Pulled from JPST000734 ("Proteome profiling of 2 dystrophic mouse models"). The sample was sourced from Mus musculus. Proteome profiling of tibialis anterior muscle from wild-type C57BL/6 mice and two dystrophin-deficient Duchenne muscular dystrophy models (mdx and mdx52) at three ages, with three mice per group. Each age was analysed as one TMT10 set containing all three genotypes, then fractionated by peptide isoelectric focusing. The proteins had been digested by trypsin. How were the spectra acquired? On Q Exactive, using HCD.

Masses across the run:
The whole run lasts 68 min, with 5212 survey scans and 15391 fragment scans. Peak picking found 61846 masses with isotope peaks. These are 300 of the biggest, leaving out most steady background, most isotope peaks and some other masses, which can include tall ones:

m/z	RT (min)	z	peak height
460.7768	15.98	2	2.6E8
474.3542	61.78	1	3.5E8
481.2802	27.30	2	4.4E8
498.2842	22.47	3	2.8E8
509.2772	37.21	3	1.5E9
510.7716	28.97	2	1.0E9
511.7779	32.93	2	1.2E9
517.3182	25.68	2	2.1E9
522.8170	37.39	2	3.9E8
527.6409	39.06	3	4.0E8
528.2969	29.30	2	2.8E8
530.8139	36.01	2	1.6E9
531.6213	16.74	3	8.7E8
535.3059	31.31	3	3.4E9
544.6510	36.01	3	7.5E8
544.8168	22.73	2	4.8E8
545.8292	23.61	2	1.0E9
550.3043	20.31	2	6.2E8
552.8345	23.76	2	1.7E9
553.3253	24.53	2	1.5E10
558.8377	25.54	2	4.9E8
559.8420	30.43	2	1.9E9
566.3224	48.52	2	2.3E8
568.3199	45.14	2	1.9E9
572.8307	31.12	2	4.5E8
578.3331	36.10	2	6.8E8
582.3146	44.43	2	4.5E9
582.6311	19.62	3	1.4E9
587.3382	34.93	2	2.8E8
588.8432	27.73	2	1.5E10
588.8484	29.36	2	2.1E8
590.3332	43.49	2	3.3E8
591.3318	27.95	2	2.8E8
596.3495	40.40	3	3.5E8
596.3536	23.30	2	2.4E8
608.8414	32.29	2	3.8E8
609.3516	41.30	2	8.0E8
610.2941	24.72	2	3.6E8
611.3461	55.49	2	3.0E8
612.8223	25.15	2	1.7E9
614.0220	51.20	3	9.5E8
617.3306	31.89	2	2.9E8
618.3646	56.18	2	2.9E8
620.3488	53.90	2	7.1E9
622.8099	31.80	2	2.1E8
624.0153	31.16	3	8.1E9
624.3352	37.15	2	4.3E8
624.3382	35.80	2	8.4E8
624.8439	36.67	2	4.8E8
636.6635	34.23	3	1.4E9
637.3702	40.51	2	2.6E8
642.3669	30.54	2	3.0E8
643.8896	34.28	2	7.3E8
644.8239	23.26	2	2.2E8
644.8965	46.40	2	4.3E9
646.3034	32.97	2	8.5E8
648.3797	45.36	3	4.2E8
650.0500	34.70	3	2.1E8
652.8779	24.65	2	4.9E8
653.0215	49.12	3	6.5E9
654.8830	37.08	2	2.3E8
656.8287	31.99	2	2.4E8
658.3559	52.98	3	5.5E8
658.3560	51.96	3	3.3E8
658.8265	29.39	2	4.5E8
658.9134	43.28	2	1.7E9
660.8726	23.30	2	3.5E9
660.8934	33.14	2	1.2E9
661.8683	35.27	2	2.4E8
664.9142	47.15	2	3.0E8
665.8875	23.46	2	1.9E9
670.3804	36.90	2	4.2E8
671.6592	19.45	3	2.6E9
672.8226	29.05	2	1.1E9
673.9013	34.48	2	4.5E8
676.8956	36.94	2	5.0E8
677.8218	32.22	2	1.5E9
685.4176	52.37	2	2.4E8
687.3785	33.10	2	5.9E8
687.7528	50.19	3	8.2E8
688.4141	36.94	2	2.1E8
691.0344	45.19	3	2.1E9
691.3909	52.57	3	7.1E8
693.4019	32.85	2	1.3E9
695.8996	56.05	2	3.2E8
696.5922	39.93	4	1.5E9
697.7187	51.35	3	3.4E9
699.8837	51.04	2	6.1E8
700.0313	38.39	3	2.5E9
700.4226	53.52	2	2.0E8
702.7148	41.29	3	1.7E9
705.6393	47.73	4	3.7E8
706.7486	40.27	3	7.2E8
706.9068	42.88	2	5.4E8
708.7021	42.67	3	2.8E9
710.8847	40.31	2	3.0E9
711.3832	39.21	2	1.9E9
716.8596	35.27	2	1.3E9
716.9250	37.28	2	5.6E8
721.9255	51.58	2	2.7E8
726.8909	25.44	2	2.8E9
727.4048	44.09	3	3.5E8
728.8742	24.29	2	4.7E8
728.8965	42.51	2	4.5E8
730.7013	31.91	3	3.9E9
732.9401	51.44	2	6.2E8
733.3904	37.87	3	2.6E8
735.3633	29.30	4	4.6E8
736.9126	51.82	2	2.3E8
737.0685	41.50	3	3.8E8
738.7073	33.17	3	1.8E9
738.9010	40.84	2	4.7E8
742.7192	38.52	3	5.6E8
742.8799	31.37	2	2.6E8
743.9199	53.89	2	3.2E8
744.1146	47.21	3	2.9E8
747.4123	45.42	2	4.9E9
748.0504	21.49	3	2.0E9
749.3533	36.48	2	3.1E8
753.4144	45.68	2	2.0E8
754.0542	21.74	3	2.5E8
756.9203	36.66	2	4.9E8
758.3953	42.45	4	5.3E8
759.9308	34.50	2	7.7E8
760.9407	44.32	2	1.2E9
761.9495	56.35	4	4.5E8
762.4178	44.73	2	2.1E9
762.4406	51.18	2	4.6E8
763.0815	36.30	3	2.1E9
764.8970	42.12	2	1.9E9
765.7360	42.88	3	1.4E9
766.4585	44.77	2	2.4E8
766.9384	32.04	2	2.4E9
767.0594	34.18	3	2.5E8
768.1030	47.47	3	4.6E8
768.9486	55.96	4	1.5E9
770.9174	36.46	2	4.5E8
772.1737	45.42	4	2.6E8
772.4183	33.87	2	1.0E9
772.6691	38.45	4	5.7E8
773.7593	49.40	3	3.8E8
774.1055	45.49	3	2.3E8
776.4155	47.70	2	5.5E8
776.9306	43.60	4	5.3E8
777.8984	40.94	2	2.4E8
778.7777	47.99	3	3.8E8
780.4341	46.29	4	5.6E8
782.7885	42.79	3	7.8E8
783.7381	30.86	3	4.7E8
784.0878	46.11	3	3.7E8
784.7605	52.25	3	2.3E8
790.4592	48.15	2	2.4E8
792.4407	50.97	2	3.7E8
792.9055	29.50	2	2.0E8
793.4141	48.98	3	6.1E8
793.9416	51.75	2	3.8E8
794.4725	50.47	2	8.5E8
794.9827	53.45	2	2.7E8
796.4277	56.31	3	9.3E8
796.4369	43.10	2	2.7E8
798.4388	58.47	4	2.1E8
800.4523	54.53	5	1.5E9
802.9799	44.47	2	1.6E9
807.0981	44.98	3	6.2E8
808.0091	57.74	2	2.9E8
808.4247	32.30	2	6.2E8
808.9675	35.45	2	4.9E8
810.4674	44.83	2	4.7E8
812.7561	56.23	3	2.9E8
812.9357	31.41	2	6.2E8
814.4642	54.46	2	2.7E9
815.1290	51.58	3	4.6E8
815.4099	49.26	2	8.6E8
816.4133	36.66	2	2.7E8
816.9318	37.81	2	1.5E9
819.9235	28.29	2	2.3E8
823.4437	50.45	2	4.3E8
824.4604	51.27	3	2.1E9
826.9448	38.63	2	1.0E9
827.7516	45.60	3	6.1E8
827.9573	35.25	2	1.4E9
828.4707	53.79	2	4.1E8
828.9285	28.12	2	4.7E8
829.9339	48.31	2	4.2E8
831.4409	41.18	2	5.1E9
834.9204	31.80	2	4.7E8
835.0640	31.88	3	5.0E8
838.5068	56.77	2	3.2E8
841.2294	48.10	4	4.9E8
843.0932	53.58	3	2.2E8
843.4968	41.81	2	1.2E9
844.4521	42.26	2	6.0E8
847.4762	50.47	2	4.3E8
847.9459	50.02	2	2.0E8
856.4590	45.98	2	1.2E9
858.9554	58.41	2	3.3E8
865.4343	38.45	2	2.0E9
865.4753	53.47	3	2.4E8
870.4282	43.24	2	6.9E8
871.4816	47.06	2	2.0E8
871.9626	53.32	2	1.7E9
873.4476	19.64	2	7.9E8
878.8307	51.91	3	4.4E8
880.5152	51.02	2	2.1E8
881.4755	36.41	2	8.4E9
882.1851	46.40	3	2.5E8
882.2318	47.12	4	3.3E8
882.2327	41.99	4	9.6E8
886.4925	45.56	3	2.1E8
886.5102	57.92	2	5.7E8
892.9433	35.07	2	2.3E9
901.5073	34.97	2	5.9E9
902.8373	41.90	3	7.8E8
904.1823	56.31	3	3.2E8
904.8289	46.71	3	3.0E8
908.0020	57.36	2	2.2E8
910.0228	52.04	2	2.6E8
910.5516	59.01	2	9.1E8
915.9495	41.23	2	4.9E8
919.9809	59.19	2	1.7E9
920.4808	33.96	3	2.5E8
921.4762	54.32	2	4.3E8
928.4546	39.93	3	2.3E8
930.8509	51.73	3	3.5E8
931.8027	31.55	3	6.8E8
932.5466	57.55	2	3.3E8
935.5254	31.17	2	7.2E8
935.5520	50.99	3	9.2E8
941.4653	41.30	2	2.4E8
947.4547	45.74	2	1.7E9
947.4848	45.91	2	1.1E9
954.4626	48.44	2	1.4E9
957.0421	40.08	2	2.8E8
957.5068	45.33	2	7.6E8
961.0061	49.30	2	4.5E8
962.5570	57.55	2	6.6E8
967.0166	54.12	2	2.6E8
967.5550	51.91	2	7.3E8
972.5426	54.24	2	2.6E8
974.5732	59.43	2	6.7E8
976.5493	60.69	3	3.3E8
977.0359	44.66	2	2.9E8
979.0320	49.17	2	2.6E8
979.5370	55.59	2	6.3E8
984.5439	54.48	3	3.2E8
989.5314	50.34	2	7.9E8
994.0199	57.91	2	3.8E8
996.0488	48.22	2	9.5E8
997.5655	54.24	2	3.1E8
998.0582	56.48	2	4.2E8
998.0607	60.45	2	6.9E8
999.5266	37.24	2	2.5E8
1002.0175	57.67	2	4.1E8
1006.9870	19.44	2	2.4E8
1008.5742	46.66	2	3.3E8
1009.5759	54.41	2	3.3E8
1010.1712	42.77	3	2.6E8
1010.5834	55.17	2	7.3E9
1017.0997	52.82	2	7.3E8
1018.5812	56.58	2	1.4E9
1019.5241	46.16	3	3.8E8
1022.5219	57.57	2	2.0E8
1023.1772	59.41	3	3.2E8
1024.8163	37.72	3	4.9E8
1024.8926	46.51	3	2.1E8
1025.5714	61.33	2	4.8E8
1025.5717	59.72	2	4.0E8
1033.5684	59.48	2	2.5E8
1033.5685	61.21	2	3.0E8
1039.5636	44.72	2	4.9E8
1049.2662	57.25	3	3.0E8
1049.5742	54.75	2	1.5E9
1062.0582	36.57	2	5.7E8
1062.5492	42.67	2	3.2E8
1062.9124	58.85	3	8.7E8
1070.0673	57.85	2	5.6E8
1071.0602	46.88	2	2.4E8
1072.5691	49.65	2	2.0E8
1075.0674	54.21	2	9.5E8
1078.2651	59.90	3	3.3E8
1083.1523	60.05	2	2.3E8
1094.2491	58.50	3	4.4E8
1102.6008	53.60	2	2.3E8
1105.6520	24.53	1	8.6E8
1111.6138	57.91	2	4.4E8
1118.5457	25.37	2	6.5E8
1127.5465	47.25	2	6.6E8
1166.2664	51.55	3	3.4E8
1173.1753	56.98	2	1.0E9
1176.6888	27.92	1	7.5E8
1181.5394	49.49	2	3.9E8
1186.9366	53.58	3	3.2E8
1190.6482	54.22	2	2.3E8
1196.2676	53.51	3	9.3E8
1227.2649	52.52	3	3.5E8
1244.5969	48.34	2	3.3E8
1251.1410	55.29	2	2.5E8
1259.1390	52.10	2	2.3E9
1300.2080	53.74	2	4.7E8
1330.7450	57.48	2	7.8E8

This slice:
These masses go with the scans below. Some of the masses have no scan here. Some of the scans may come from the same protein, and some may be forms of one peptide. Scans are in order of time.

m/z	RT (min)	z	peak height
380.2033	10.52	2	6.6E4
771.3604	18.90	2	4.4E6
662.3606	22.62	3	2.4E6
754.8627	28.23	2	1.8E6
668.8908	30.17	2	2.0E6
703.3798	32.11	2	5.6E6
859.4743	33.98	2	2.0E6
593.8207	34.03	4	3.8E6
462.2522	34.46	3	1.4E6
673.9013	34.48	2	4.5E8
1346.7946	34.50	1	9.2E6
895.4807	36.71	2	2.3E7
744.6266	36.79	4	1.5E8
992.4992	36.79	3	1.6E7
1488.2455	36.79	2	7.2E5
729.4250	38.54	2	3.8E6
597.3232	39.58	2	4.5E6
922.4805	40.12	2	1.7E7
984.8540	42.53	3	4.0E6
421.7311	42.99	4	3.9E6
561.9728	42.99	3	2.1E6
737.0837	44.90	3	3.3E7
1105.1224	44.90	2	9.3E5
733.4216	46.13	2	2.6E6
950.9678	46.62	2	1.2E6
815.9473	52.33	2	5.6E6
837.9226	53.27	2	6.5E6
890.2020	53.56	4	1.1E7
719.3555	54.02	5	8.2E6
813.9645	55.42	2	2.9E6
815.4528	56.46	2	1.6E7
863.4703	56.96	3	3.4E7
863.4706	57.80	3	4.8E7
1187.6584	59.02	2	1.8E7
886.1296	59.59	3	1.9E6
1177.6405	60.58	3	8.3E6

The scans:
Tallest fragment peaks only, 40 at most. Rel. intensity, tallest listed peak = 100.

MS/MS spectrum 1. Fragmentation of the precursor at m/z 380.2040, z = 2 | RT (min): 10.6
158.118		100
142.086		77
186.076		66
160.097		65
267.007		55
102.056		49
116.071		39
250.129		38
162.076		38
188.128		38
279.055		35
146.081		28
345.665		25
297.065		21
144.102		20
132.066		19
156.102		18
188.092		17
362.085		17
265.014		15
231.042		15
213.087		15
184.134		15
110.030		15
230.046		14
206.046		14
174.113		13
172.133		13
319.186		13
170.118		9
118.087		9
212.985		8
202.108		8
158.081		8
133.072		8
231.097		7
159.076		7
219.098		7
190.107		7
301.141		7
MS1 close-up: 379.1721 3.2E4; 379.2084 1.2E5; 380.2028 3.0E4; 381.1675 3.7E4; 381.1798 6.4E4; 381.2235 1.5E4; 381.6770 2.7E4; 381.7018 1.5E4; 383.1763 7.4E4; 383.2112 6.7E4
Shortlist: unassigned

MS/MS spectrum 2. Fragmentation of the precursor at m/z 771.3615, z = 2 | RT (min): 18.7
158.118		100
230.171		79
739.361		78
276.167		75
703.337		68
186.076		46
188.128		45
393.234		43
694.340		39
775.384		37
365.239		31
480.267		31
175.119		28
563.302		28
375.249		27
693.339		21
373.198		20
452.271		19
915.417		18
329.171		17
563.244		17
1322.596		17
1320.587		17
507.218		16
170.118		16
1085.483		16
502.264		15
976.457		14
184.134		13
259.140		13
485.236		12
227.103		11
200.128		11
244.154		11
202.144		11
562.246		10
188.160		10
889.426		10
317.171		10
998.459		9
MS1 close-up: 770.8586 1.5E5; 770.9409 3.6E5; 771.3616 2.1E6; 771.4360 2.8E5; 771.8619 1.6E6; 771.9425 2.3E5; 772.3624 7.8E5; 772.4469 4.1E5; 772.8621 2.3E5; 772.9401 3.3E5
Shortlist:
- [TMT6plex]-YSM[Oxidation]PDNSPETR [almost certain]
Fragment ions: 175.12: y1 | 276.17: y2 | 502.26: y4 | 703.34: y6 | 915.42: y8 | 393.23: b1 | 480.27: b2 | 259.14: y2-NH3 | 485.24: y4-NH3 | 998.46: y9-CH4SO | 1085.48: y10-CH4SO | 563.30: b3-CH4SO | 775.38: b5-CH4SO | 889.43: b6-CH4SO | 976.46: b7-CH4SO | 365.24: a1 | 452.27: a2 | 739.36: p-CH4SO^2+ | 230.17: tag ion

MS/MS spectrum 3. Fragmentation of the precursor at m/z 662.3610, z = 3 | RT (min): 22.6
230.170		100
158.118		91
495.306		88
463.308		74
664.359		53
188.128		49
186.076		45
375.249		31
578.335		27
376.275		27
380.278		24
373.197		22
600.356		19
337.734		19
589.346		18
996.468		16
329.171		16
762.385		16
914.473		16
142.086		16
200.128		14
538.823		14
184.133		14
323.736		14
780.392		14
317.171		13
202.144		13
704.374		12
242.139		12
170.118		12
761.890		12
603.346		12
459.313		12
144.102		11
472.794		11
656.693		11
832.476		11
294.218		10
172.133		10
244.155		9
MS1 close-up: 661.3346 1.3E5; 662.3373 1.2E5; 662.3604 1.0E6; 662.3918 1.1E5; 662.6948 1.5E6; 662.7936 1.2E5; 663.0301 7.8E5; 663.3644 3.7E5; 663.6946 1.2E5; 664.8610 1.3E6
Shortlist:
- [TMT6plex]-K[TMT6plex]SLSDSESDDSK[TMT6plex] [almost certain]
Fragment ions: 376.28: y1 | 463.31: y2 | 578.34: y3 | 780.39: y5 | 996.47: y7 | 294.22: b1^2+ | 337.73: b2^2+ | 495.31: b5^2+ | 538.82: b6^2+ | 603.35: b7^2+ | 704.37: b9^2+ | 761.89: b10^2+ | 762.39: y5-H2O | 230.17: tag ion

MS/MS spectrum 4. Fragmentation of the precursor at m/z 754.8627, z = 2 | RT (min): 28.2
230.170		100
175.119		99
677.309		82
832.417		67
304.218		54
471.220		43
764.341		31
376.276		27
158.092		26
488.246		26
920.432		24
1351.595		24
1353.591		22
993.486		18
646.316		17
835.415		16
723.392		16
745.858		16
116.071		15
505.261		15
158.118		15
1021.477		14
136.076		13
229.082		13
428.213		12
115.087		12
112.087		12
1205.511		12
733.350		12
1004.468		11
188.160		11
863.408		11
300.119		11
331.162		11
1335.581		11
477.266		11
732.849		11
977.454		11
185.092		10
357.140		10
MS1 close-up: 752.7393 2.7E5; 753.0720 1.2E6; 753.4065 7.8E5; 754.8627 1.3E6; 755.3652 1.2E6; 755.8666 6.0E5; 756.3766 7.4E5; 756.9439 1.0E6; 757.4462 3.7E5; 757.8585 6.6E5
Shortlist:
- [TMT6plex]-GW[Dioxidation]GDSVGTPSER [highly likely]
Fragment ions: 175.12: y1 | 488.25: y4 | 646.32: y6 | 832.42: y8 | 1004.47: y10 | 505.26: b2 | 677.31: b4 | 764.34: b5 | 863.41: b6 | 920.43: b7 | 1021.48: b8 | 158.09: y1-NH3 | 471.22: y4-NH3 | 1205.51: y11-NH3 | 477.27: a2 | 835.42: a6 | 993.49: a8 | 745.86: p-H2O^2+ | 185.09: int. PS | 112.09: imm(R-NH3) | 230.17: tag ion

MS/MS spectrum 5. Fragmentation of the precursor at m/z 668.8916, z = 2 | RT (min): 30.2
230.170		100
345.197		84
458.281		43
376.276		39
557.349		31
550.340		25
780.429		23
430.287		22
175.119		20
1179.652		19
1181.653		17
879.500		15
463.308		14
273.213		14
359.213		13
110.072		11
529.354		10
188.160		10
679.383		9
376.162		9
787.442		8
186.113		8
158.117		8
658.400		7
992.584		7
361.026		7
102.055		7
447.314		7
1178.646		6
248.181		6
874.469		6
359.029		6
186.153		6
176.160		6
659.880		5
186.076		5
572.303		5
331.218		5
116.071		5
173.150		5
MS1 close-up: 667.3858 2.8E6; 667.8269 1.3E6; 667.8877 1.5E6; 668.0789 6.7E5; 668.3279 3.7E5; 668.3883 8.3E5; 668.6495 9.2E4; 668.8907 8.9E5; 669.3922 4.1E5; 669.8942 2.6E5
Shortlist:
- [TMT6plex]-DIVTESSK[TMT6plex] [almost certain]
Fragment ions: 376.28: y1 | 463.31: y2 | 550.34: y3 | 679.38: y4 | 780.43: y5 | 879.50: y6 | 992.58: y7 | 345.20: b1 | 458.28: b2 | 557.35: b3 | 658.40: b4 | 787.44: b5 | 874.47: b6 | 430.29: a2 | 529.35: a3 | 659.88: p-H2O^2+ | 102.06: imm(E) | 230.17: tag ion

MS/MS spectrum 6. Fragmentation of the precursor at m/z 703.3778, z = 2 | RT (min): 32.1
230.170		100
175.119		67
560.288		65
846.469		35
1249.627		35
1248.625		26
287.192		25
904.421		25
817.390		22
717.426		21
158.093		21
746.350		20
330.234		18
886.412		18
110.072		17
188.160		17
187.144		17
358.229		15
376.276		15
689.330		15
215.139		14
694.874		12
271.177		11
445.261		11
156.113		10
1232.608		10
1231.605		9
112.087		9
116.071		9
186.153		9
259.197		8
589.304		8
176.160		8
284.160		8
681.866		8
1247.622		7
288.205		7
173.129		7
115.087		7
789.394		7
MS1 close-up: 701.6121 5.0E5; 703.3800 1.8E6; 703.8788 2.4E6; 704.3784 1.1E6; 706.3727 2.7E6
Shortlist:
- [TMT6plex]-GASDEGASLTLR [almost certain]
Fragment ions: 175.12: y1 | 288.21: y2 | 717.43: y7 | 846.47: y8 | 287.19: b1 | 358.23: b2 | 445.26: b3 | 560.29: b4 | 689.33: b5 | 746.35: b6 | 817.39: b7 | 904.42: b8 | 158.09: y1-NH3 | 271.18: y2-NH3 | 886.41: b8-H2O | 259.20: a1 | 330.23: a2 | 789.39: a7 | 187.14: int. LT-CO | 215.14: int. LT | 112.09: imm(R-NH3) | 230.17: tag ion

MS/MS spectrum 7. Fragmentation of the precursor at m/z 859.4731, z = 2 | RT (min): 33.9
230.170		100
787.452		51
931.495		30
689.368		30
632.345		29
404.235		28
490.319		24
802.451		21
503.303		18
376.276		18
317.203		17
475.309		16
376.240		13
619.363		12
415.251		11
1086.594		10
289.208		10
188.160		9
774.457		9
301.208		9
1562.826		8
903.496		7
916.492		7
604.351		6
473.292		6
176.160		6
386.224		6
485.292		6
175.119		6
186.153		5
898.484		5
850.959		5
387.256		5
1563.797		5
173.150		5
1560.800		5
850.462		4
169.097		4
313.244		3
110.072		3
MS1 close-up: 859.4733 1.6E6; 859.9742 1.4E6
Shortlist:
- [TMT6plex]-SSVEGLEPAENK[TMT6plex] [almost certain]
Fragment ions: 376.28: y1 | 490.32: y2 | 619.36: y3 | 787.45: y5 | 916.49: y6 | 1086.59: y8 | 317.20: b1 | 404.24: b2 | 503.30: b3 | 632.35: b4 | 689.37: b5 | 802.45: b6 | 931.50: b7 | 473.29: y2-NH3 | 898.48: y6-H2O | 386.22: b2-H2O | 485.29: b3-H2O | 289.21: a1 | 376.24: a2 | 475.31: a3 | 604.35: a4 | 774.46: a6 | 903.50: a7 | 850.46: p-H2O^2+ | 850.96: p-NH3^2+ | 169.10: int. PA | 230.17: tag ion

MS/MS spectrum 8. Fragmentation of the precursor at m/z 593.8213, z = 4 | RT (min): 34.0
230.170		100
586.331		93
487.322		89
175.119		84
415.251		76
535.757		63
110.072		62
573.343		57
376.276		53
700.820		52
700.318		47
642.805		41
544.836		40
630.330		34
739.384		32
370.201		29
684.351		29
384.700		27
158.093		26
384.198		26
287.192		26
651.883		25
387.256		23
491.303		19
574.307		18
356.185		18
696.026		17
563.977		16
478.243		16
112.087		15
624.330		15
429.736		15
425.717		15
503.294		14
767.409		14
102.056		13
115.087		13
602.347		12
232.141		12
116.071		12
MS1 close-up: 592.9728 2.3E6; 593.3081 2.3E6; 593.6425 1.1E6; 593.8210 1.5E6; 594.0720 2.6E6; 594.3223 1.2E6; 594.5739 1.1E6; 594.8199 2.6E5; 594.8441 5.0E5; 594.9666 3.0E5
Shortlist:
- [TMT6plex]-GQPGDRDDVDDLK[TMT6plex]SQLR [almost certain]
Fragment ions: 175.12: y1 | 503.29: y4 | 487.32: y6^2+ | 544.84: y7^2+ | 602.35: y8^2+ | 651.88: y9^2+ | 696.03: y16^3+ | 287.19: b1 | 415.25: b2 | 684.35: b5 | 478.24: b7^2+ | 535.76: b8^2+ | 642.81: b10^2+ | 700.32: b11^2+ | 158.09: y1-NH3 | 387.26: a2 | 112.09: imm(R-NH3) | 230.17: tag ion | 700.82: b11^2+ 13C

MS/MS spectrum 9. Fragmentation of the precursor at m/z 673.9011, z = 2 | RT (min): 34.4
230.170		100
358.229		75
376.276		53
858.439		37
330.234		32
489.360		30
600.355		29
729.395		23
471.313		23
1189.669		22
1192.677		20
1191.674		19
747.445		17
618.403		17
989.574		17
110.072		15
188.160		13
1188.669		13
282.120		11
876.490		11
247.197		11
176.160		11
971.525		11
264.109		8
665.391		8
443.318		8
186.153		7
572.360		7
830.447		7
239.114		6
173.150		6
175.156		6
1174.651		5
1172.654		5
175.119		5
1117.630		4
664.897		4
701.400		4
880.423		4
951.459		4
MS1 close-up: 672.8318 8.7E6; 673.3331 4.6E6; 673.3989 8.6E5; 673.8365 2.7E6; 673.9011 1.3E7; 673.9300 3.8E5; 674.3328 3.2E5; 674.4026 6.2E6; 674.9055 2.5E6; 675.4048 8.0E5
Shortlist:
- [TMT6plex]-QLEEEIK[TMT6plex] [highly likely]
- [TMT6plex]-QIEEEIK[TMT6plex] [less likely]
These differ only by I and L, which have the same mass.
Fragment ions for the first candidate: 376.28: y1 | 489.36: y2 | 618.40: y3 | 747.45: y4 | 876.49: y5 | 989.57: y6 | 358.23: b1 | 471.31: b2 | 600.36: b3 | 729.40: b4 | 858.44: b5 | 971.53: b6 | 330.23: a1 | 443.32: a2 | 572.36: a3 | 701.40: a4 | 830.45: a5 | 664.90: p-H2O^2+ | 665.39: p-NH3^2+ | 230.17: tag ion

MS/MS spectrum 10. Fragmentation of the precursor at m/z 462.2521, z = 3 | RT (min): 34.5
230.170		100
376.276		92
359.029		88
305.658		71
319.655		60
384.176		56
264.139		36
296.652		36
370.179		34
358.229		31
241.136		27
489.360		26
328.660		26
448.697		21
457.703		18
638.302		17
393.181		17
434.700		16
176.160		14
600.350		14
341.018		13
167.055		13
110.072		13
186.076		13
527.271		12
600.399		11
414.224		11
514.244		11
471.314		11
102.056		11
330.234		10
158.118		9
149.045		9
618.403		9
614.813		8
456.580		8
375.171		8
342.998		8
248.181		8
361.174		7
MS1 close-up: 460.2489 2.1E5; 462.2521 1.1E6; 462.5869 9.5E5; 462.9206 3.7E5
Relative to scan 9, the neutral mass is about 37.95 Da heavier. The peaks in common include scan 9's b1, b2, y1, y2 and y3. Moved by the same mass: scan 9's b3 to 638.30.
Shortlist:
- [TMT6plex]-QLEEEIK[TMT6plex] plus a calcium ion in place of two protons (+37.947 Da), site not determined [more likely than not]
- [TMT6plex]-QIEEEIK[TMT6plex] with a calcium ion in place of two protons (+37.947 Da); the site is not settled [less likely]
These differ only by I and L, which have the same mass.
Fragment ions for the first candidate: 376.28: y1 | 489.36: y2 | 618.40: y3 | 358.23: b1 | 471.31: b2 | 638.30: b3 | 330.23: a1 | 456.58: p-NH3^3+ | 102.06: imm(E) | 230.17: tag ion

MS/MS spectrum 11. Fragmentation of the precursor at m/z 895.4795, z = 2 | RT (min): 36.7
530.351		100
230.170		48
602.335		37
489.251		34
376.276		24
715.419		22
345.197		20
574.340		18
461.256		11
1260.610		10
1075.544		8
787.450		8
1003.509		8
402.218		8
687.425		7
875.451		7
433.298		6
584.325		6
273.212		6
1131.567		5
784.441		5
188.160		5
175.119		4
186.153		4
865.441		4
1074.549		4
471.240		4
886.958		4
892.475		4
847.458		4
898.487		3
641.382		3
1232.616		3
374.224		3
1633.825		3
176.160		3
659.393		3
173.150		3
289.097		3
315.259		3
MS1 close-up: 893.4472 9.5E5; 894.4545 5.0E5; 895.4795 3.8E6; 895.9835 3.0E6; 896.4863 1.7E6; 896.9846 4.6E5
Shortlist:
- [TMT6plex]-DGSLIC[Carbamidomethyl]QAGEPGK[TMT6plex] [almost certain]
Fragment ions: 376.28: y1 | 433.30: y2 | 530.35: y3 | 659.39: y4 | 787.45: y6 | 1075.54: y8 | 345.20: b1 | 402.22: b2 | 489.25: b3 | 602.34: b4 | 715.42: b5 | 875.45: b6 | 1003.51: b7 | 1074.55: b8 | 1131.57: b9 | 1260.61: b10 | 641.38: y4-H2O | 898.49: y7-NH3 | 471.24: b3-H2O | 584.33: b4-H2O | 374.22: a2 | 461.26: a3 | 574.34: a4 | 687.43: a5 | 847.46: a6 | 1232.62: a10 | 289.10: int. C[Carbamidomethyl]Q | 230.17: tag ion

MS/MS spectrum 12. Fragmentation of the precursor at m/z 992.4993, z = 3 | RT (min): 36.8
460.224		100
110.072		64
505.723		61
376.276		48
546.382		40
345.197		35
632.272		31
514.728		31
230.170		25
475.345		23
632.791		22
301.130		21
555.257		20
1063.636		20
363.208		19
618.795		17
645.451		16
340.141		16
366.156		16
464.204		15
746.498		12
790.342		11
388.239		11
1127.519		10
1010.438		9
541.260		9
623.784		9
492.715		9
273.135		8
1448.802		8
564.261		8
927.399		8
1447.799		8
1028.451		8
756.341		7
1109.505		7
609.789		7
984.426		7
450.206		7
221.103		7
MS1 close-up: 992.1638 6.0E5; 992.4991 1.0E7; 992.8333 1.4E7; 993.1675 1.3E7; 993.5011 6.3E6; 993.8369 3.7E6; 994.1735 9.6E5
Shortlist:
- [TMT6plex]-DN[Deamidated]GDGTHTVHYTPATDGPYTVAVK[TMT6plex] [almost certain]
Fragment ions: 376.28: y1 | 475.35: y2 | 546.38: y3 | 645.45: y4 | 746.50: y5 | 1063.64: y8 | 1447.80: y12 | 345.20: b1 | 460.22: b2 | 632.27: b4 | 790.34: b6 | 927.40: b7 | 464.20: b7^2+ | 1028.45: b8 | 514.73: b8^2+ | 1127.52: b9 | 564.26: b9^2+ | 632.79: b10^2+ | 1010.44: b8-H2O | 505.72: b8-H2O^2+ | 1109.51: b9-H2O | 555.26: b9-H2O^2+ | 623.78: b10-H2O^2+ | 756.34: b12-NH3^2+ | 273.14: int. HY-CO | 301.13: int. HY | 110.07: imm(H) | 230.17: tag ion | 1448.80: y12 13C

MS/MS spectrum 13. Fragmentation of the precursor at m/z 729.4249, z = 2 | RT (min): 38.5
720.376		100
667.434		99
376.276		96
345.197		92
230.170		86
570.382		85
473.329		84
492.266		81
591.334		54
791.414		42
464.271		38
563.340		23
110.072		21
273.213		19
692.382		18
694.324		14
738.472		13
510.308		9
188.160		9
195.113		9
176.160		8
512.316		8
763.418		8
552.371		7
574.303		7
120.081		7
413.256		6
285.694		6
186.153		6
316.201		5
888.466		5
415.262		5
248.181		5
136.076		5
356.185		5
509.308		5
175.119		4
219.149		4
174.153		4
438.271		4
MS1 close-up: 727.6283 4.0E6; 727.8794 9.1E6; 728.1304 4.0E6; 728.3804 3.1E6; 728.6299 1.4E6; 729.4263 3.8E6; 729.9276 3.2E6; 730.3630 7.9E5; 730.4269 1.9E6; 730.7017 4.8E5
Shortlist:
- [TMT6plex]-DFVEAPPPK[TMT6plex] [almost certain]
Fragment ions: 376.28: y1 | 473.33: y2 | 570.38: y3 | 667.43: y4 | 738.47: y5 | 345.20: b1 | 492.27: b2 | 591.33: b3 | 720.38: b4 | 791.41: b5 | 888.47: b6 | 552.37: y3-H2O | 464.27: a2 | 563.34: a3 | 692.38: a4 | 763.42: a5 | 195.11: int. PP | 120.08: imm(F) | 230.17: tag ion

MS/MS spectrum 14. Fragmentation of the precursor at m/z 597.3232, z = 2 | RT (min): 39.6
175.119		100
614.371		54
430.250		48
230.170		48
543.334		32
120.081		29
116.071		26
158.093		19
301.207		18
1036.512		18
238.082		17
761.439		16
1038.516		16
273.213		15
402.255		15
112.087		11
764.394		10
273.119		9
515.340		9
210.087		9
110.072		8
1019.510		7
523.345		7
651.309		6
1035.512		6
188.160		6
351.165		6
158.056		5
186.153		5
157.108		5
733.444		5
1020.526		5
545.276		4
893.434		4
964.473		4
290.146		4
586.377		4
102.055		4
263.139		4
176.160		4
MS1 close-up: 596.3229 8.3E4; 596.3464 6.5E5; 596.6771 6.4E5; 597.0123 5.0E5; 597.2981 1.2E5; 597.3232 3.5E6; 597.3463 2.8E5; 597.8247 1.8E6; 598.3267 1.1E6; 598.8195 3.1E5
Shortlist:
- [TMT6plex]-AEIAFE[Methyl]DR [highly likely]
Fragment ions: 175.12: y1 | 290.15: y2 | 651.31: y5 | 764.39: y6 | 893.43: y7 | 301.21: b1 | 430.25: b2 | 543.33: b3 | 614.37: b4 | 761.44: b5 | 157.11: y1-H2O | 158.09: y1-NH3 | 273.12: y2-NH3 | 273.21: a1 | 402.26: a2 | 515.34: a3 | 586.38: a4 | 733.44: a5 | 102.06: imm(E) | 112.09: imm(R-NH3) | 120.08: imm(F) | 230.17: tag ion

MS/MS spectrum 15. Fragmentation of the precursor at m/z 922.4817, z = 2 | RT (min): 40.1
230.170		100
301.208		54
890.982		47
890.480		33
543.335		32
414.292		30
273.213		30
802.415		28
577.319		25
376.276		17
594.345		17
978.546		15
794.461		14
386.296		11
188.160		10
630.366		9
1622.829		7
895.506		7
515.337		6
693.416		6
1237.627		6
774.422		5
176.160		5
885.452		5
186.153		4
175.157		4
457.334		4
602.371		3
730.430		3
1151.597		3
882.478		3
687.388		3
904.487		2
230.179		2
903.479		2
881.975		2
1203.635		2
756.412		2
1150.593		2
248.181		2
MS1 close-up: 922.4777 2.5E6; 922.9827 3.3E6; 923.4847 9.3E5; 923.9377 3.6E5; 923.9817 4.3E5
Shortlist:
- [TMT6plex]-ALESGDM[Oxidation]TTVW[Dioxidation]K[TMT6plex] [highly likely]
Fragment ions: 376.28: y1 | 594.35: y2 | 693.42: y3 | 794.46: y4 | 895.51: y5 | 301.21: b1 | 414.29: b2 | 543.34: b3 | 630.37: b4 | 687.39: b5 | 802.42: b6 | 577.32: y2-NH3 | 978.55: y6-CH4SO | 1150.59: y8-CH4SO | 1237.63: y9-CH4SO | 885.45: b7-CH4SO | 273.21: a1 | 386.30: a2 | 515.34: a3 | 602.37: a4 | 774.42: a6 | 890.48: p-CH4SO^2+ | 230.17: tag ion | 890.98: p-CH4SO^2+ 13C

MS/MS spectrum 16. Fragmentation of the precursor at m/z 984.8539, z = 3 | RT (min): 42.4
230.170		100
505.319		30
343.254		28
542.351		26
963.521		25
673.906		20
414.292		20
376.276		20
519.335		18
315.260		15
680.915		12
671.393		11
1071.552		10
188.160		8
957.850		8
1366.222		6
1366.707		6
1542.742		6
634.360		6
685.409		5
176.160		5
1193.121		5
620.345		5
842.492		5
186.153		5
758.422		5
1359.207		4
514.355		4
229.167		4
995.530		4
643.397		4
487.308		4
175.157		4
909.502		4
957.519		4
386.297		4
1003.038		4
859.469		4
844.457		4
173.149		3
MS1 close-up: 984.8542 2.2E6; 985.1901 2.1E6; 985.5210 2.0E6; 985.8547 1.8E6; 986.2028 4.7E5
Shortlist: unknown

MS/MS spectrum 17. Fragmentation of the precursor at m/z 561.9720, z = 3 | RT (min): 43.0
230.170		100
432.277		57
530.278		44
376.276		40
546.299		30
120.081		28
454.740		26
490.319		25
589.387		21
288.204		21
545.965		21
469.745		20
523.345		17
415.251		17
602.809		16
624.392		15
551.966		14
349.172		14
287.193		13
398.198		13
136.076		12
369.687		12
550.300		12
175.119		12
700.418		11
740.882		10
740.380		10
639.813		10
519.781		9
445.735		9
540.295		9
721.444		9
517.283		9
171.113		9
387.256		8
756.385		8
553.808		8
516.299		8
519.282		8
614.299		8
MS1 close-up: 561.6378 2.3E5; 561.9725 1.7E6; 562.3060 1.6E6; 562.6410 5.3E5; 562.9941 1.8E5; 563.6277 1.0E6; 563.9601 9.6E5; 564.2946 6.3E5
Shortlist:
- [TMT6plex]-GQDVSVLEVGGK[TMT6plex], carrying a calcium ion in place of two protons (+37.947 Da) at an undetermined site [highly likely]
Fragment ions: 376.28: y1 | 490.32: y3 | 589.39: y4 | 756.39: y5 | 287.19: b1 | 415.25: b2 | 530.28: b3 | 369.69: y5-H2O^2+ | 519.28: y8-H2O^2+ | 387.26: a2 | 230.17: tag ion | 519.78: y8-H2O^2+ 13C

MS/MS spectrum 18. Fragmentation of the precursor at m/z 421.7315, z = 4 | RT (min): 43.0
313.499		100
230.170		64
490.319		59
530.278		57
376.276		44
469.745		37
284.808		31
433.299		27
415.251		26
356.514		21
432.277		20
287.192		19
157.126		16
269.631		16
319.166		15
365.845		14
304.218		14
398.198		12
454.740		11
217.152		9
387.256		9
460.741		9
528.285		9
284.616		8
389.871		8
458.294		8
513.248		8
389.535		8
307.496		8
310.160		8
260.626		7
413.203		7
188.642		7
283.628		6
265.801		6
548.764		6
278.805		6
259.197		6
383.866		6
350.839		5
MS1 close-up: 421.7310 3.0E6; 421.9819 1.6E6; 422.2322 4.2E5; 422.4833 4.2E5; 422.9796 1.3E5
The same neutral mass as scan 17, at another charge and at about the same time. Recurring here: scan 17's b1, b2, b3, y1 and y3.
Shortlist:
- [TMT6plex]-GQDVSVLEVGGK[TMT6plex] with a calcium ion in place of two protons (+37.947 Da) (unlocalised) [highly likely]
Fragment ions: 376.28: y1 | 188.64: y1^2+ | 433.30: y2 | 217.15: y2^2+ | 490.32: y3 | 528.29: y8^2+ | 287.19: b1 | 415.25: b2 | 530.28: b3 | 513.25: b3-NH3 | 259.20: a1 | 387.26: a2 | 230.17: tag ion

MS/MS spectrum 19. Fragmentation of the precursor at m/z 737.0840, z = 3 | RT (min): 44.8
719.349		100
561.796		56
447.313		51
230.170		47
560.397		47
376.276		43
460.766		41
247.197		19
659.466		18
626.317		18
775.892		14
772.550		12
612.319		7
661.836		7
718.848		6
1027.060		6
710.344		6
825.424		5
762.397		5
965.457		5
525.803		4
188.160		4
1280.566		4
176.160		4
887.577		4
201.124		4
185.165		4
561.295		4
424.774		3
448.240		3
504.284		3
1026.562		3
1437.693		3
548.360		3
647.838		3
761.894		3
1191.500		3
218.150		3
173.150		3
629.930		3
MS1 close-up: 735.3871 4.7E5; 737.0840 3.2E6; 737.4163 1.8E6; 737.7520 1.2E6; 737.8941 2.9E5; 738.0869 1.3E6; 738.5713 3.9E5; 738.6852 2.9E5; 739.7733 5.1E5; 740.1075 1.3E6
Shortlist:
- [TMT6plex]-W[Dioxidation]K[TMT6plex]DSDEADLVLAK[TMT6plex] [highly likely]
Fragment ions: 376.28: y1 | 447.31: y2 | 560.40: y3 | 659.47: y4 | 772.55: y5 | 887.58: y6 | 448.24: b1 | 460.77: b3^2+ | 504.28: b4^2+ | 561.80: b5^2+ | 626.32: b6^2+ | 661.84: b7^2+ | 1437.69: b8 | 719.35: b8^2+ | 775.89: b9^2+ | 825.42: b10^2+ | 710.34: b8-H2O^2+ | 230.17: tag ion

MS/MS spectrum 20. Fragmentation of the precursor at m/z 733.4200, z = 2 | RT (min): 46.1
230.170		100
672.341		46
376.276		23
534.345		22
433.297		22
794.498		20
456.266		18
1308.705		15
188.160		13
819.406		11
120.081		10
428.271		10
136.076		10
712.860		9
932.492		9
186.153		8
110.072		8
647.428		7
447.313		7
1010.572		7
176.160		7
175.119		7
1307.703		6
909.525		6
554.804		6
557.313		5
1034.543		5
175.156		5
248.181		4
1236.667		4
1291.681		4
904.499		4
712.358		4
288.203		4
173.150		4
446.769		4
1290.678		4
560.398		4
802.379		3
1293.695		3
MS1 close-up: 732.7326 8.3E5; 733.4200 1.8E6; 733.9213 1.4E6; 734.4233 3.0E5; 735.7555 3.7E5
Shortlist:
- [TMT6plex]-PETDFLTGK[TMT6plex] [almost certain]
Fragment ions: 376.28: y1 | 433.30: y2 | 534.35: y3 | 647.43: y4 | 794.50: y5 | 909.53: y6 | 1010.57: y7 | 456.27: b2 | 557.31: b3 | 672.34: b4 | 819.41: b5 | 932.49: b6 | 428.27: a2 | 904.50: a6 | 120.08: imm(F) | 230.17: tag ion

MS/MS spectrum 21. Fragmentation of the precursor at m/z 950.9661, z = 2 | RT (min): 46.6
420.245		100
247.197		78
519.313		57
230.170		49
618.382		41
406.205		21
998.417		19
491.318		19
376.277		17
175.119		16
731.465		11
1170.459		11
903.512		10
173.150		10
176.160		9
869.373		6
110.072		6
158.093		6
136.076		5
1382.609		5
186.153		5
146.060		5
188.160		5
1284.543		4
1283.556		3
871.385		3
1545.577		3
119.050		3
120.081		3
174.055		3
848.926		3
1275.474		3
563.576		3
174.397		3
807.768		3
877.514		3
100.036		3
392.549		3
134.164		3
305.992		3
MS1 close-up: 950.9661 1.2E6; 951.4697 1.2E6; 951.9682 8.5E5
Shortlist:
- [TMT6plex]-W[Trp->Kynurenin]VVIGDENYGEGSSR [highly likely]
Fragment ions: 175.12: y1 | 406.21: y4 | 869.37: y8 | 998.42: y9 | 1170.46: y11 | 1283.56: y12 | 1382.61: y13 | 420.25: b1 | 519.31: b2 | 618.38: b3 | 731.47: b4 | 903.51: b6 | 158.09: y1-NH3 | 491.32: a2 | 136.08: imm(Y) | 230.17: tag ion

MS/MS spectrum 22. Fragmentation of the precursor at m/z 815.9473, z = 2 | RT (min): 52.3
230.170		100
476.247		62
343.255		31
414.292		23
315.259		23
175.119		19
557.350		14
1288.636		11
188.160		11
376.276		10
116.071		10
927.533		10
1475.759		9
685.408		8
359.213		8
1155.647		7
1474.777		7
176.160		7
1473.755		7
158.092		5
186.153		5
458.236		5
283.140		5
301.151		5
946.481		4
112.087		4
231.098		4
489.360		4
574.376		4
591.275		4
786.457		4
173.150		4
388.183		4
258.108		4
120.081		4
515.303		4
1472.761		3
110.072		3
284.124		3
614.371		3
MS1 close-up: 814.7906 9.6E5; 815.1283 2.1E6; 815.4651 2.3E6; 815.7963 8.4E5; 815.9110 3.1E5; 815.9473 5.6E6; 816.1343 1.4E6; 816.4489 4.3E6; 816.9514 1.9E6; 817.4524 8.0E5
Shortlist:
- [TMT6plex]-IAE[Methyl]QELLDASE[Methyl]R [highly likely]
Fragment ions: 175.12: y1 | 476.25: y4 | 591.28: y5 | 946.48: y8 | 1288.64: y11 | 343.26: b1 | 414.29: b2 | 557.35: b3 | 685.41: b4 | 927.53: b6 | 1155.65: b8 | 158.09: y1-NH3 | 301.15: y2-NH3 | 388.18: y3-NH3 | 458.24: y4-H2O | 315.26: a1 | 231.10: int. SE[Methyl] | 258.11: int. QE | 112.09: imm(R-NH3) | 230.17: tag ion

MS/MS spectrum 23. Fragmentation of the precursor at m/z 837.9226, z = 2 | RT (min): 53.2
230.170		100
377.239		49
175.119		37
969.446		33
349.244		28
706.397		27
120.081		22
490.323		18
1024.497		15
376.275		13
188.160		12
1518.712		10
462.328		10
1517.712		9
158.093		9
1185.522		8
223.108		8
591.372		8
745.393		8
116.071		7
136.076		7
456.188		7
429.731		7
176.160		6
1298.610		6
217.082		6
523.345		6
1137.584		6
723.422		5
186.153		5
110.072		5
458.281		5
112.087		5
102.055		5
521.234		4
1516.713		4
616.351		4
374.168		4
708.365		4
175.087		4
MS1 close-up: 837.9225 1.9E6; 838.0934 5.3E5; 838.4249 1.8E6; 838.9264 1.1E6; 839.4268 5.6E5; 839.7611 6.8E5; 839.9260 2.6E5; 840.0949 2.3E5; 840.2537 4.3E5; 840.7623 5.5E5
Shortlist:
- [TMT6plex]-FITDC[Carbamidomethyl]TGLFSER [almost certain]
Fragment ions: 175.12: y1 | 708.37: y6 | 969.45: y8 | 1185.52: y10 | 1298.61: y11 | 377.24: b1 | 490.32: b2 | 591.37: b3 | 706.40: b4 | 1024.50: b7 | 1137.58: b8 | 158.09: y1-NH3 | 374.17: y3-NH3 | 521.23: y4-NH3 | 349.24: a1 | 462.33: a2 | 217.08: int. TD | 102.06: imm(E) | 112.09: imm(R-NH3) | 120.08: imm(F) | 230.17: tag ion

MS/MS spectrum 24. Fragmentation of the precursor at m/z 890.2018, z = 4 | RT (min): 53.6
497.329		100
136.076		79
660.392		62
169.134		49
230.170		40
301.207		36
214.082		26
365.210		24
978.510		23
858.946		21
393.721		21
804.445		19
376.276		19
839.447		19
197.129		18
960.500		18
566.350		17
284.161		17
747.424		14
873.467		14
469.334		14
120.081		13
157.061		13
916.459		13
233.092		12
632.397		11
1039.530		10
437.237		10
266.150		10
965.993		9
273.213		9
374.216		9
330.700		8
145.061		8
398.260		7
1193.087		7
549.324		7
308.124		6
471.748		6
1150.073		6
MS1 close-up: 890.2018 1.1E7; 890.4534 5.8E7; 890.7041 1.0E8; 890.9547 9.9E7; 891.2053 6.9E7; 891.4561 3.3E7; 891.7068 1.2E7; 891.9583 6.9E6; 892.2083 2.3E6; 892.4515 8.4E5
Shortlist:
- [TMT6plex]-APVYSGSSPVSGYFVDFK[TMT6plex]EEDSGEWK[TMT6plex] selected as M+3 [highly likely]
Fragment ions: 376.28: y1 | 301.21: b1 | 398.26: b2 | 497.33: b3 | 660.39: b4 | 747.42: b5 | 804.45: b6 | 978.51: b8 | 873.47: b7-H2O | 960.50: b8-H2O | 273.21: a1 | 469.33: a3 | 632.40: a4 | 145.06: int. SG | 169.13: int. PV-CO | 197.13: int. PV | 266.15: int. SPV-H2O | 284.16: int. SPV | 308.12: int. YSG | 120.08: imm(F) | 136.08: imm(Y) | 230.17: tag ion

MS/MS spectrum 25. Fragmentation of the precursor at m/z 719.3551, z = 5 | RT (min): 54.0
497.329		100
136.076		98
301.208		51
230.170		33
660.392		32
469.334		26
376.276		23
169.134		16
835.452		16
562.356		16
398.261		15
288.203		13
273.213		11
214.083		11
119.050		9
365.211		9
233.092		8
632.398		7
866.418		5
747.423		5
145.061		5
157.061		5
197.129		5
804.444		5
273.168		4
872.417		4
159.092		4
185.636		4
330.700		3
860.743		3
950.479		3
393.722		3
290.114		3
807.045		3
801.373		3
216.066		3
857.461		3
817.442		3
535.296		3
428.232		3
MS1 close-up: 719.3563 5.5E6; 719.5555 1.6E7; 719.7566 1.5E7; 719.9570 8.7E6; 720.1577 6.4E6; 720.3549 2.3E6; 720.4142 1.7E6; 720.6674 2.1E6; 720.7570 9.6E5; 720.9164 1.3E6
Shortlist:
- [TMT6plex]-APVYSGSSPVSGYFVDFK[TMT6plex]EEDSGEWK[TMT6plex] + a calcium ion in place of two protons (+37.947 Da) (site open) [about even]
Fragment ions: 376.28: y1 | 562.36: y2 | 835.45: y5 | 950.48: y6 | 807.05: y16^3+ | 872.42: y18^3+ | 301.21: b1 | 398.26: b2 | 497.33: b3 | 660.39: b4 | 747.42: b5 | 804.44: b6 | 273.17: y2-NH3^2+ | 817.44: y5-H2O | 273.21: a1 | 469.33: a3 | 632.40: a4 | 145.06: int. SG | 169.13: int. PV-CO | 197.13: int. PV | 136.08: imm(Y) | 159.09: imm(W) | 230.17: tag ion

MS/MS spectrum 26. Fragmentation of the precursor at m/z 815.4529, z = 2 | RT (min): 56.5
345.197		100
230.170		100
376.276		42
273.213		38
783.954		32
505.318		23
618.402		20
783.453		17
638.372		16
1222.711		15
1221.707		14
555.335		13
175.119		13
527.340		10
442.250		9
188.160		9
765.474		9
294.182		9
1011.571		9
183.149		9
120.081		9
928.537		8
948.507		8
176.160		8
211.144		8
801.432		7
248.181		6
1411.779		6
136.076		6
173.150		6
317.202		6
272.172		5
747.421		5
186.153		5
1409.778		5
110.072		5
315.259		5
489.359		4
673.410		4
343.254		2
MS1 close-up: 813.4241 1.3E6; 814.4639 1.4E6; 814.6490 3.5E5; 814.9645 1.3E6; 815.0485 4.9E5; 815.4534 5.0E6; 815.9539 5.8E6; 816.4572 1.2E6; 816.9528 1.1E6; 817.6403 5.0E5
Shortlist:
- [TMT6plex]-DPLM[Oxidation]YFIEK[TMT6plex] [almost certain]
Fragment ions: 376.28: y1 | 505.32: y2 | 618.40: y3 | 765.47: y4 | 928.54: y5 | 345.20: b1 | 442.25: b2 | 555.34: b3 | 1011.57: y6-CH4SO | 1221.71: y8-CH4SO | 638.37: b4-CH4SO | 801.43: b5-CH4SO | 948.51: b6-CH4SO | 317.20: a1 | 527.34: a3 | 783.45: p-CH4SO^2+ | 183.15: int. PL-CO | 211.14: int. PL | 120.08: imm(F) | 136.08: imm(Y) | 230.17: tag ion | 783.95: p-CH4SO^2+ 13C | 1222.71: y8-CH4SO 13C

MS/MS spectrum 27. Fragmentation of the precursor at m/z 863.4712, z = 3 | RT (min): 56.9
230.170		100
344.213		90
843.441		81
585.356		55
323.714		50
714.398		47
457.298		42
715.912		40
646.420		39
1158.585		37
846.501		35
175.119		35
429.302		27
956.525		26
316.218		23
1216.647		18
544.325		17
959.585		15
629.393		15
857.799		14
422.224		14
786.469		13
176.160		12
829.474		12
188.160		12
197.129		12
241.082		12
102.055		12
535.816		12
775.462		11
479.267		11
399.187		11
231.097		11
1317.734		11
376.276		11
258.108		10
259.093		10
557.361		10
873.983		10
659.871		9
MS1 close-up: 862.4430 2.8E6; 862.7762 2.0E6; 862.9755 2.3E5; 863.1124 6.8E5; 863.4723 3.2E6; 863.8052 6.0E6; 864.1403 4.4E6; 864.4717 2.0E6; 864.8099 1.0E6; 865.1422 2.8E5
Shortlist:
- [TMT6plex]-NLQQ[Deamidated]EISDLTEQIAEGGK[TMT6plex]R [almost certain]
Fragment ions: 175.12: y1 | 646.42: y4 | 323.71: y4^2+ | 775.46: y5 | 846.50: y6 | 959.59: y7 | 544.33: y8^2+ | 1317.73: y10 | 715.91: y11^2+ | 344.21: b1 | 457.30: b2 | 585.36: b3 | 714.40: b4 | 843.44: b5 | 956.53: b6 | 1158.59: b8 | 629.39: y4-NH3 | 829.47: y6-NH3 | 535.82: y8-NH3^2+ | 316.22: a1 | 429.30: a2 | 557.36: a3 | 857.80: p-NH3^3+ | 231.10: int. TE | 241.08: int. Q[Deamidated]E-H2O | 258.11: int. QQ[Deamidated] | 259.09: int. Q[Deamidated]E | 102.06: imm(E) | 230.17: tag ion

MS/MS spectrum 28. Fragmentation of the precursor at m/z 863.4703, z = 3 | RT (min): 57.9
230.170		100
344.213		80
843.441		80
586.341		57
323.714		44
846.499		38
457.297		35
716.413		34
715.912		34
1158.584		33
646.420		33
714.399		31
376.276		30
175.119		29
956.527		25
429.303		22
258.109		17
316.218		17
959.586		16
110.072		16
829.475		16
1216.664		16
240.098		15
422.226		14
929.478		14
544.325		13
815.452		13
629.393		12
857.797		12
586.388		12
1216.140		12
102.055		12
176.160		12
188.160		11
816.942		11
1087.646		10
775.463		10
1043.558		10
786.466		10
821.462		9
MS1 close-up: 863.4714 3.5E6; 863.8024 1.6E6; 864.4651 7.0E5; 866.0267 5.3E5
Same precursor as scan 27. A modification may sit on another residue here, which would move the fragments between the two sites. The peaks in common include that scan's y1, y4, y4^2+, y5, y6, y7, y8^2+ and y11^2+.
Shortlist:
- [TMT6plex]-NLQ[Deamidated]QEISDLTEQIAEGGK[TMT6plex]R [almost certain]
Fragment ions: 175.12: y1 | 646.42: y4 | 323.71: y4^2+ | 775.46: y5 | 846.50: y6 | 959.59: y7 | 1087.65: y8 | 544.33: y8^2+ | 715.91: y11^2+ | 816.94: y13^2+ | 344.21: b1 | 457.30: b2 | 586.34: b3 | 714.40: b4 | 843.44: b5 | 956.53: b6 | 1043.56: b7 | 1158.58: b8 | 629.39: y4-NH3 | 829.48: y6-NH3 | 316.22: a1 | 429.30: a2 | 815.45: a5 | 857.80: p-NH3^3+ | 258.11: int. Q[Deamidated]Q | 102.06: imm(E) | 230.17: tag ion | 716.41: y11^2+ 13C

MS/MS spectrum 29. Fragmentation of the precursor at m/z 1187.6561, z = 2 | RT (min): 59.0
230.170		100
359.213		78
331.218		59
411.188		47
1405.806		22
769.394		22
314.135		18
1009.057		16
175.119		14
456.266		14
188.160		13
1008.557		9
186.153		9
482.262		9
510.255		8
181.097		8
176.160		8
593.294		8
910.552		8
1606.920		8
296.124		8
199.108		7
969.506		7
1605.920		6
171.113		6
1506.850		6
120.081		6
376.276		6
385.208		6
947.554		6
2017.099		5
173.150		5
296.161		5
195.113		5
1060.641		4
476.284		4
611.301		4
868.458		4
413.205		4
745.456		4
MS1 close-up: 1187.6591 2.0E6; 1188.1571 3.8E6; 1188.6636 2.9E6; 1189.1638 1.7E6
Shortlist:
- [TMT6plex]-EPPTDVTPTFLTTGVLSTLR [almost certain]
Fragment ions: 175.12: y1 | 476.28: y4 | 745.46: y7 | 947.55: y9 | 1060.64: y10 | 1405.81: y13 | 1506.85: y14 | 1605.92: y15 | 1008.56: y19^2+ | 359.21: b1 | 456.27: b2 | 769.39: b5 | 868.46: b6 | 969.51: b7 | 331.22: a1 | 171.11: int. PT-CO | 181.10: int. PT-H2O | 195.11: int. PP | 199.11: int. PT | 296.12: int. PTD-H2O | 296.16: int. PPT | 314.14: int. PTD | 411.19: int. PPTD | 413.21: int. PTDV | 510.26: int. PPTDV | 611.30: int. PPTDVT | 120.08: imm(F) | 230.17: tag ion | 1009.06: y19^2+ 13C | 1606.92: y15 13C

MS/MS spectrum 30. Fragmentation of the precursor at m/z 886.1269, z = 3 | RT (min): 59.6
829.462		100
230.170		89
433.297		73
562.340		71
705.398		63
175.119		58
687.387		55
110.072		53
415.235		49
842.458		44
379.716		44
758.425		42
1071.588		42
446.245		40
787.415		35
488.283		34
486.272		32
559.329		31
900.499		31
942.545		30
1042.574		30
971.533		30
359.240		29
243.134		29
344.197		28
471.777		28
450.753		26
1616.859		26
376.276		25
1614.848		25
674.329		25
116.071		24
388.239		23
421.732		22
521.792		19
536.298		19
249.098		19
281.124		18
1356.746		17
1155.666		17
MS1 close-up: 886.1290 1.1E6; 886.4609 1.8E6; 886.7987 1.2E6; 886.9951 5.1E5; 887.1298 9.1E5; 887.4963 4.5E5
Shortlist:
- [TMT6plex]-SELQAALEE[Methyl]AEASLEHE[Methyl]EGK[TMT6plex] [less likely]
- [TMT6plex]-SELQAALEEAE[Methyl]ASLEHE[Methyl]EGK[TMT6plex] [less likely]
- [TMT6plex]-SELQAALEEAEASLE[Methyl]HE[Methyl]EGK[TMT6plex] [less likely]
Localization is not certain.
Fragment ions for the first candidate: 376.28: y1 | 433.30: y2 | 562.34: y3 | 705.40: y4 | 842.46: y5 | 421.73: y5^2+ | 446.25: b2 | 559.33: b3 | 687.39: b4 | 758.43: b5 | 829.46: b6 | 942.55: b7 | 1071.59: b8 | 344.20: y4-H2O^2+ | 243.13: int. EL | 281.12: int. HE[Methyl] | 110.07: imm(H) | 230.17: tag ion

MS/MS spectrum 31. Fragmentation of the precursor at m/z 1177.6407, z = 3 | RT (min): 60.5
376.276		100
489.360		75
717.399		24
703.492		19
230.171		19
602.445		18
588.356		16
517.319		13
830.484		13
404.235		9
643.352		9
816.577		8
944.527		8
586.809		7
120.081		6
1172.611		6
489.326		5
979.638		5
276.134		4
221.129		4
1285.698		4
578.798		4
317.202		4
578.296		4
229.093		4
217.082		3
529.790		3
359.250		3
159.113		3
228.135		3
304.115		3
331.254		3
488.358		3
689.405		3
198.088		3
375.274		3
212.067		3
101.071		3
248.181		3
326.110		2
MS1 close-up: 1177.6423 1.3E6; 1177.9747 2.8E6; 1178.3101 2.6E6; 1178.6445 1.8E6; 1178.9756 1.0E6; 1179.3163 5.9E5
Shortlist:
- [TMT6plex]-SSIAELNNNIQSVSDTSSVTFQYLTLLK[TMT6plex] [almost certain]
Fragment ions: 376.28: y1 | 489.36: y2 | 602.45: y3 | 703.49: y4 | 816.58: y5 | 979.64: y6 | 317.20: b1 | 404.24: b2 | 517.32: b3 | 588.36: b4 | 717.40: b5 | 830.48: b6 | 944.53: b7 | 1172.61: b9 | 1285.70: b10 | 359.25: y1-NH3 | 489.33: a3 | 689.41: a5 | 217.08: int. DT | 228.14: int. LN | 229.09: int. NN | 276.13: int. FQ | 304.12: int. SDT | 101.07: imm(Q) | 120.08: imm(F) | 230.17: tag ion

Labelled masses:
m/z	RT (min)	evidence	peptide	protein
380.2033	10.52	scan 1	unassigned	-
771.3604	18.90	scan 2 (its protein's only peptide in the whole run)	[TMT6plex]-YSM[Oxidation]PDNSPETR	Tns1 (rests on one peptide)
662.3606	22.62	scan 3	[TMT6plex]-K[TMT6plex]SLSDSESDDSK[TMT6plex]	Cbx3
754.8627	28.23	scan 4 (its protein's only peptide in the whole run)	[TMT6plex]-GW[Dioxidation]GDSVGTPSER	Abhd12 (rests on one peptide)
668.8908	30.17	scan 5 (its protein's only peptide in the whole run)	[TMT6plex]-DIVTESSK[TMT6plex]	Vac14 (rests on one peptide)
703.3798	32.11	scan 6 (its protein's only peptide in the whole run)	[TMT6plex]-GASDEGASLTLR	Obsl1 (rests on one peptide)
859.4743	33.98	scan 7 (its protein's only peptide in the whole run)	[TMT6plex]-SSVEGLEPAENK[TMT6plex]	Srp14 (rests on one peptide)
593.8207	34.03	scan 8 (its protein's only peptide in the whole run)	[TMT6plex]-GQPGDRDDVDDLK[TMT6plex]SQLR	Tpr (rests on one peptide)
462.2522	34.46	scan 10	[TMT6plex]-QLEEEIK[TMT6plex] with a calcium ion in place of two protons (+37.947 Da); the site is not settled (I or L uncertain)	Myh1 (or a close relative)
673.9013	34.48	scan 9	[TMT6plex]-QLEEEIK[TMT6plex]	Myh1 (or a close relative)
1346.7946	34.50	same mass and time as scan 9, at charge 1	[TMT6plex]-QLEEEIK[TMT6plex]	Myh1 (or a close relative)
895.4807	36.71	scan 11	[TMT6plex]-DGSLIC[Carbamidomethyl]QAGEPGK[TMT6plex]	Myom2
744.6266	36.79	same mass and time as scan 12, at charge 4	[TMT6plex]-DN[Deamidated]GDGTHTVHYTPATDGPYTVAVK[TMT6plex]	Flnc
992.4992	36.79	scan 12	[TMT6plex]-DN[Deamidated]GDGTHTVHYTPATDGPYTVAVK[TMT6plex]	Flnc
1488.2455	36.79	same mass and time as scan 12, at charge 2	[TMT6plex]-DN[Deamidated]GDGTHTVHYTPATDGPYTVAVK[TMT6plex]	Flnc
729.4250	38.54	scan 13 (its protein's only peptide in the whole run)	[TMT6plex]-DFVEAPPPK[TMT6plex]	Larp1 (rests on one peptide)
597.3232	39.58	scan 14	[TMT6plex]-AEIAFE[Methyl]DR	Flnc
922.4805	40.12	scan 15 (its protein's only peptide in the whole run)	[TMT6plex]-ALESGDM[Oxidation]TTVW[Dioxidation]K[TMT6plex]	Iqgap1 (rests on one peptide)
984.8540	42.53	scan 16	unassigned	-
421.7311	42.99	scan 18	[TMT6plex]-GQDVSVLEVGGK[TMT6plex] + a calcium ion in place of two protons (+37.947 Da) (site open)	Myom2
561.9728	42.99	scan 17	[TMT6plex]-GQDVSVLEVGGK[TMT6plex] with a calcium ion in place of two protons (+37.947 Da); the site is not settled	Myom2
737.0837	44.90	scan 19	[TMT6plex]-W[Dioxidation]K[TMT6plex]DSDEADLVLAK[TMT6plex]	Cbx3
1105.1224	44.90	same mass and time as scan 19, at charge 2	[TMT6plex]-W[Dioxidation]K[TMT6plex]DSDEADLVLAK[TMT6plex]	Cbx3
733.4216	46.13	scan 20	[TMT6plex]-PETDFLTGK[TMT6plex]	Aco2
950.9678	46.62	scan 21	[TMT6plex]-W[Trp->Kynurenin]VVIGDENYGEGSSR	Aco2
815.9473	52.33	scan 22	[TMT6plex]-IAE[Methyl]QELLDASE[Methyl]R	Myh1 (or a close relative)
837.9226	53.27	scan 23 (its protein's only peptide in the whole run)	[TMT6plex]-FITDC[Carbamidomethyl]TGLFSER	Ufl1 (rests on one peptide)
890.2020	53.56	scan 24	[TMT6plex]-APVYSGSSPVSGYFVDFK[TMT6plex]EEDSGEWK[TMT6plex] selected as M+3	Myom2
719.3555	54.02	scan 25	[TMT6plex]-APVYSGSSPVSGYFVDFK[TMT6plex]EEDSGEWK[TMT6plex] and a calcium ion in place of two protons (+37.947 Da), position not fixed by the fragments (only a guess)	Myom2, if the peptide is right
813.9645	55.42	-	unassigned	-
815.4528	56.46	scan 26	[TMT6plex]-DPLM[Oxidation]YFIEK[TMT6plex]	Myom2
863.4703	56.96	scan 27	[TMT6plex]-NLQQ[Deamidated]EISDLTEQIAEGGK[TMT6plex]R	Myh1 (or a close relative)
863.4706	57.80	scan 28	[TMT6plex]-NLQ[Deamidated]QEISDLTEQIAEGGK[TMT6plex]R	Myh1 (or a close relative)
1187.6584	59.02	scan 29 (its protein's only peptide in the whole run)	[TMT6plex]-EPPTDVTPTFLTTGVLSTLR	Gmps (rests on one peptide)
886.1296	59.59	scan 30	[TMT6plex]-SELQAALEE[Methyl]AEASLEHE[Methyl]EGK[TMT6plex] (site uncertain)	Myh1
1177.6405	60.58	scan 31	[TMT6plex]-SSIAELNNNIQSVSDTSSVTFQYLTLLK[TMT6plex]	Fgb

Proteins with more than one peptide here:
- Scans 3 and 19: 2 peptides of Chromobox protein homolog 3 (Cbx3, P23198). These scans cover residues 92-103 and 142-154 of its 183 residues.
- Scans 9, 10, 22, 27, 28 and 30: 4 peptides of Myosin-1 (Myh1, Q5SX40). These scans cover residues 1325-1331, 1511-1529, 1545-1564 and 1708-1719 of its 1942 residues. 3 of the peptides could also come from a close relative.
- Scans 11, 17, 18, 24 and 26: 4 peptides of Myomesin 2 (Myom2, Q14BI5). These scans cover residues 190-202, 540-548, 835-860 and 1207-1218 of its 1463 residues. Scan 25 may belong here too.
- Scans 12 and 14: 2 peptides of Filamin-C (Flnc, Q8VHX6). These scans cover residues 1496-1519 and 2358-2365 of its 2726 residues.
- Scans 20 and 21: 2 peptides of Aconitate hydratase, mitochondrial (Aco2, Q99KI0). These scans cover residues 509-517 and 657-671 of its 780 residues.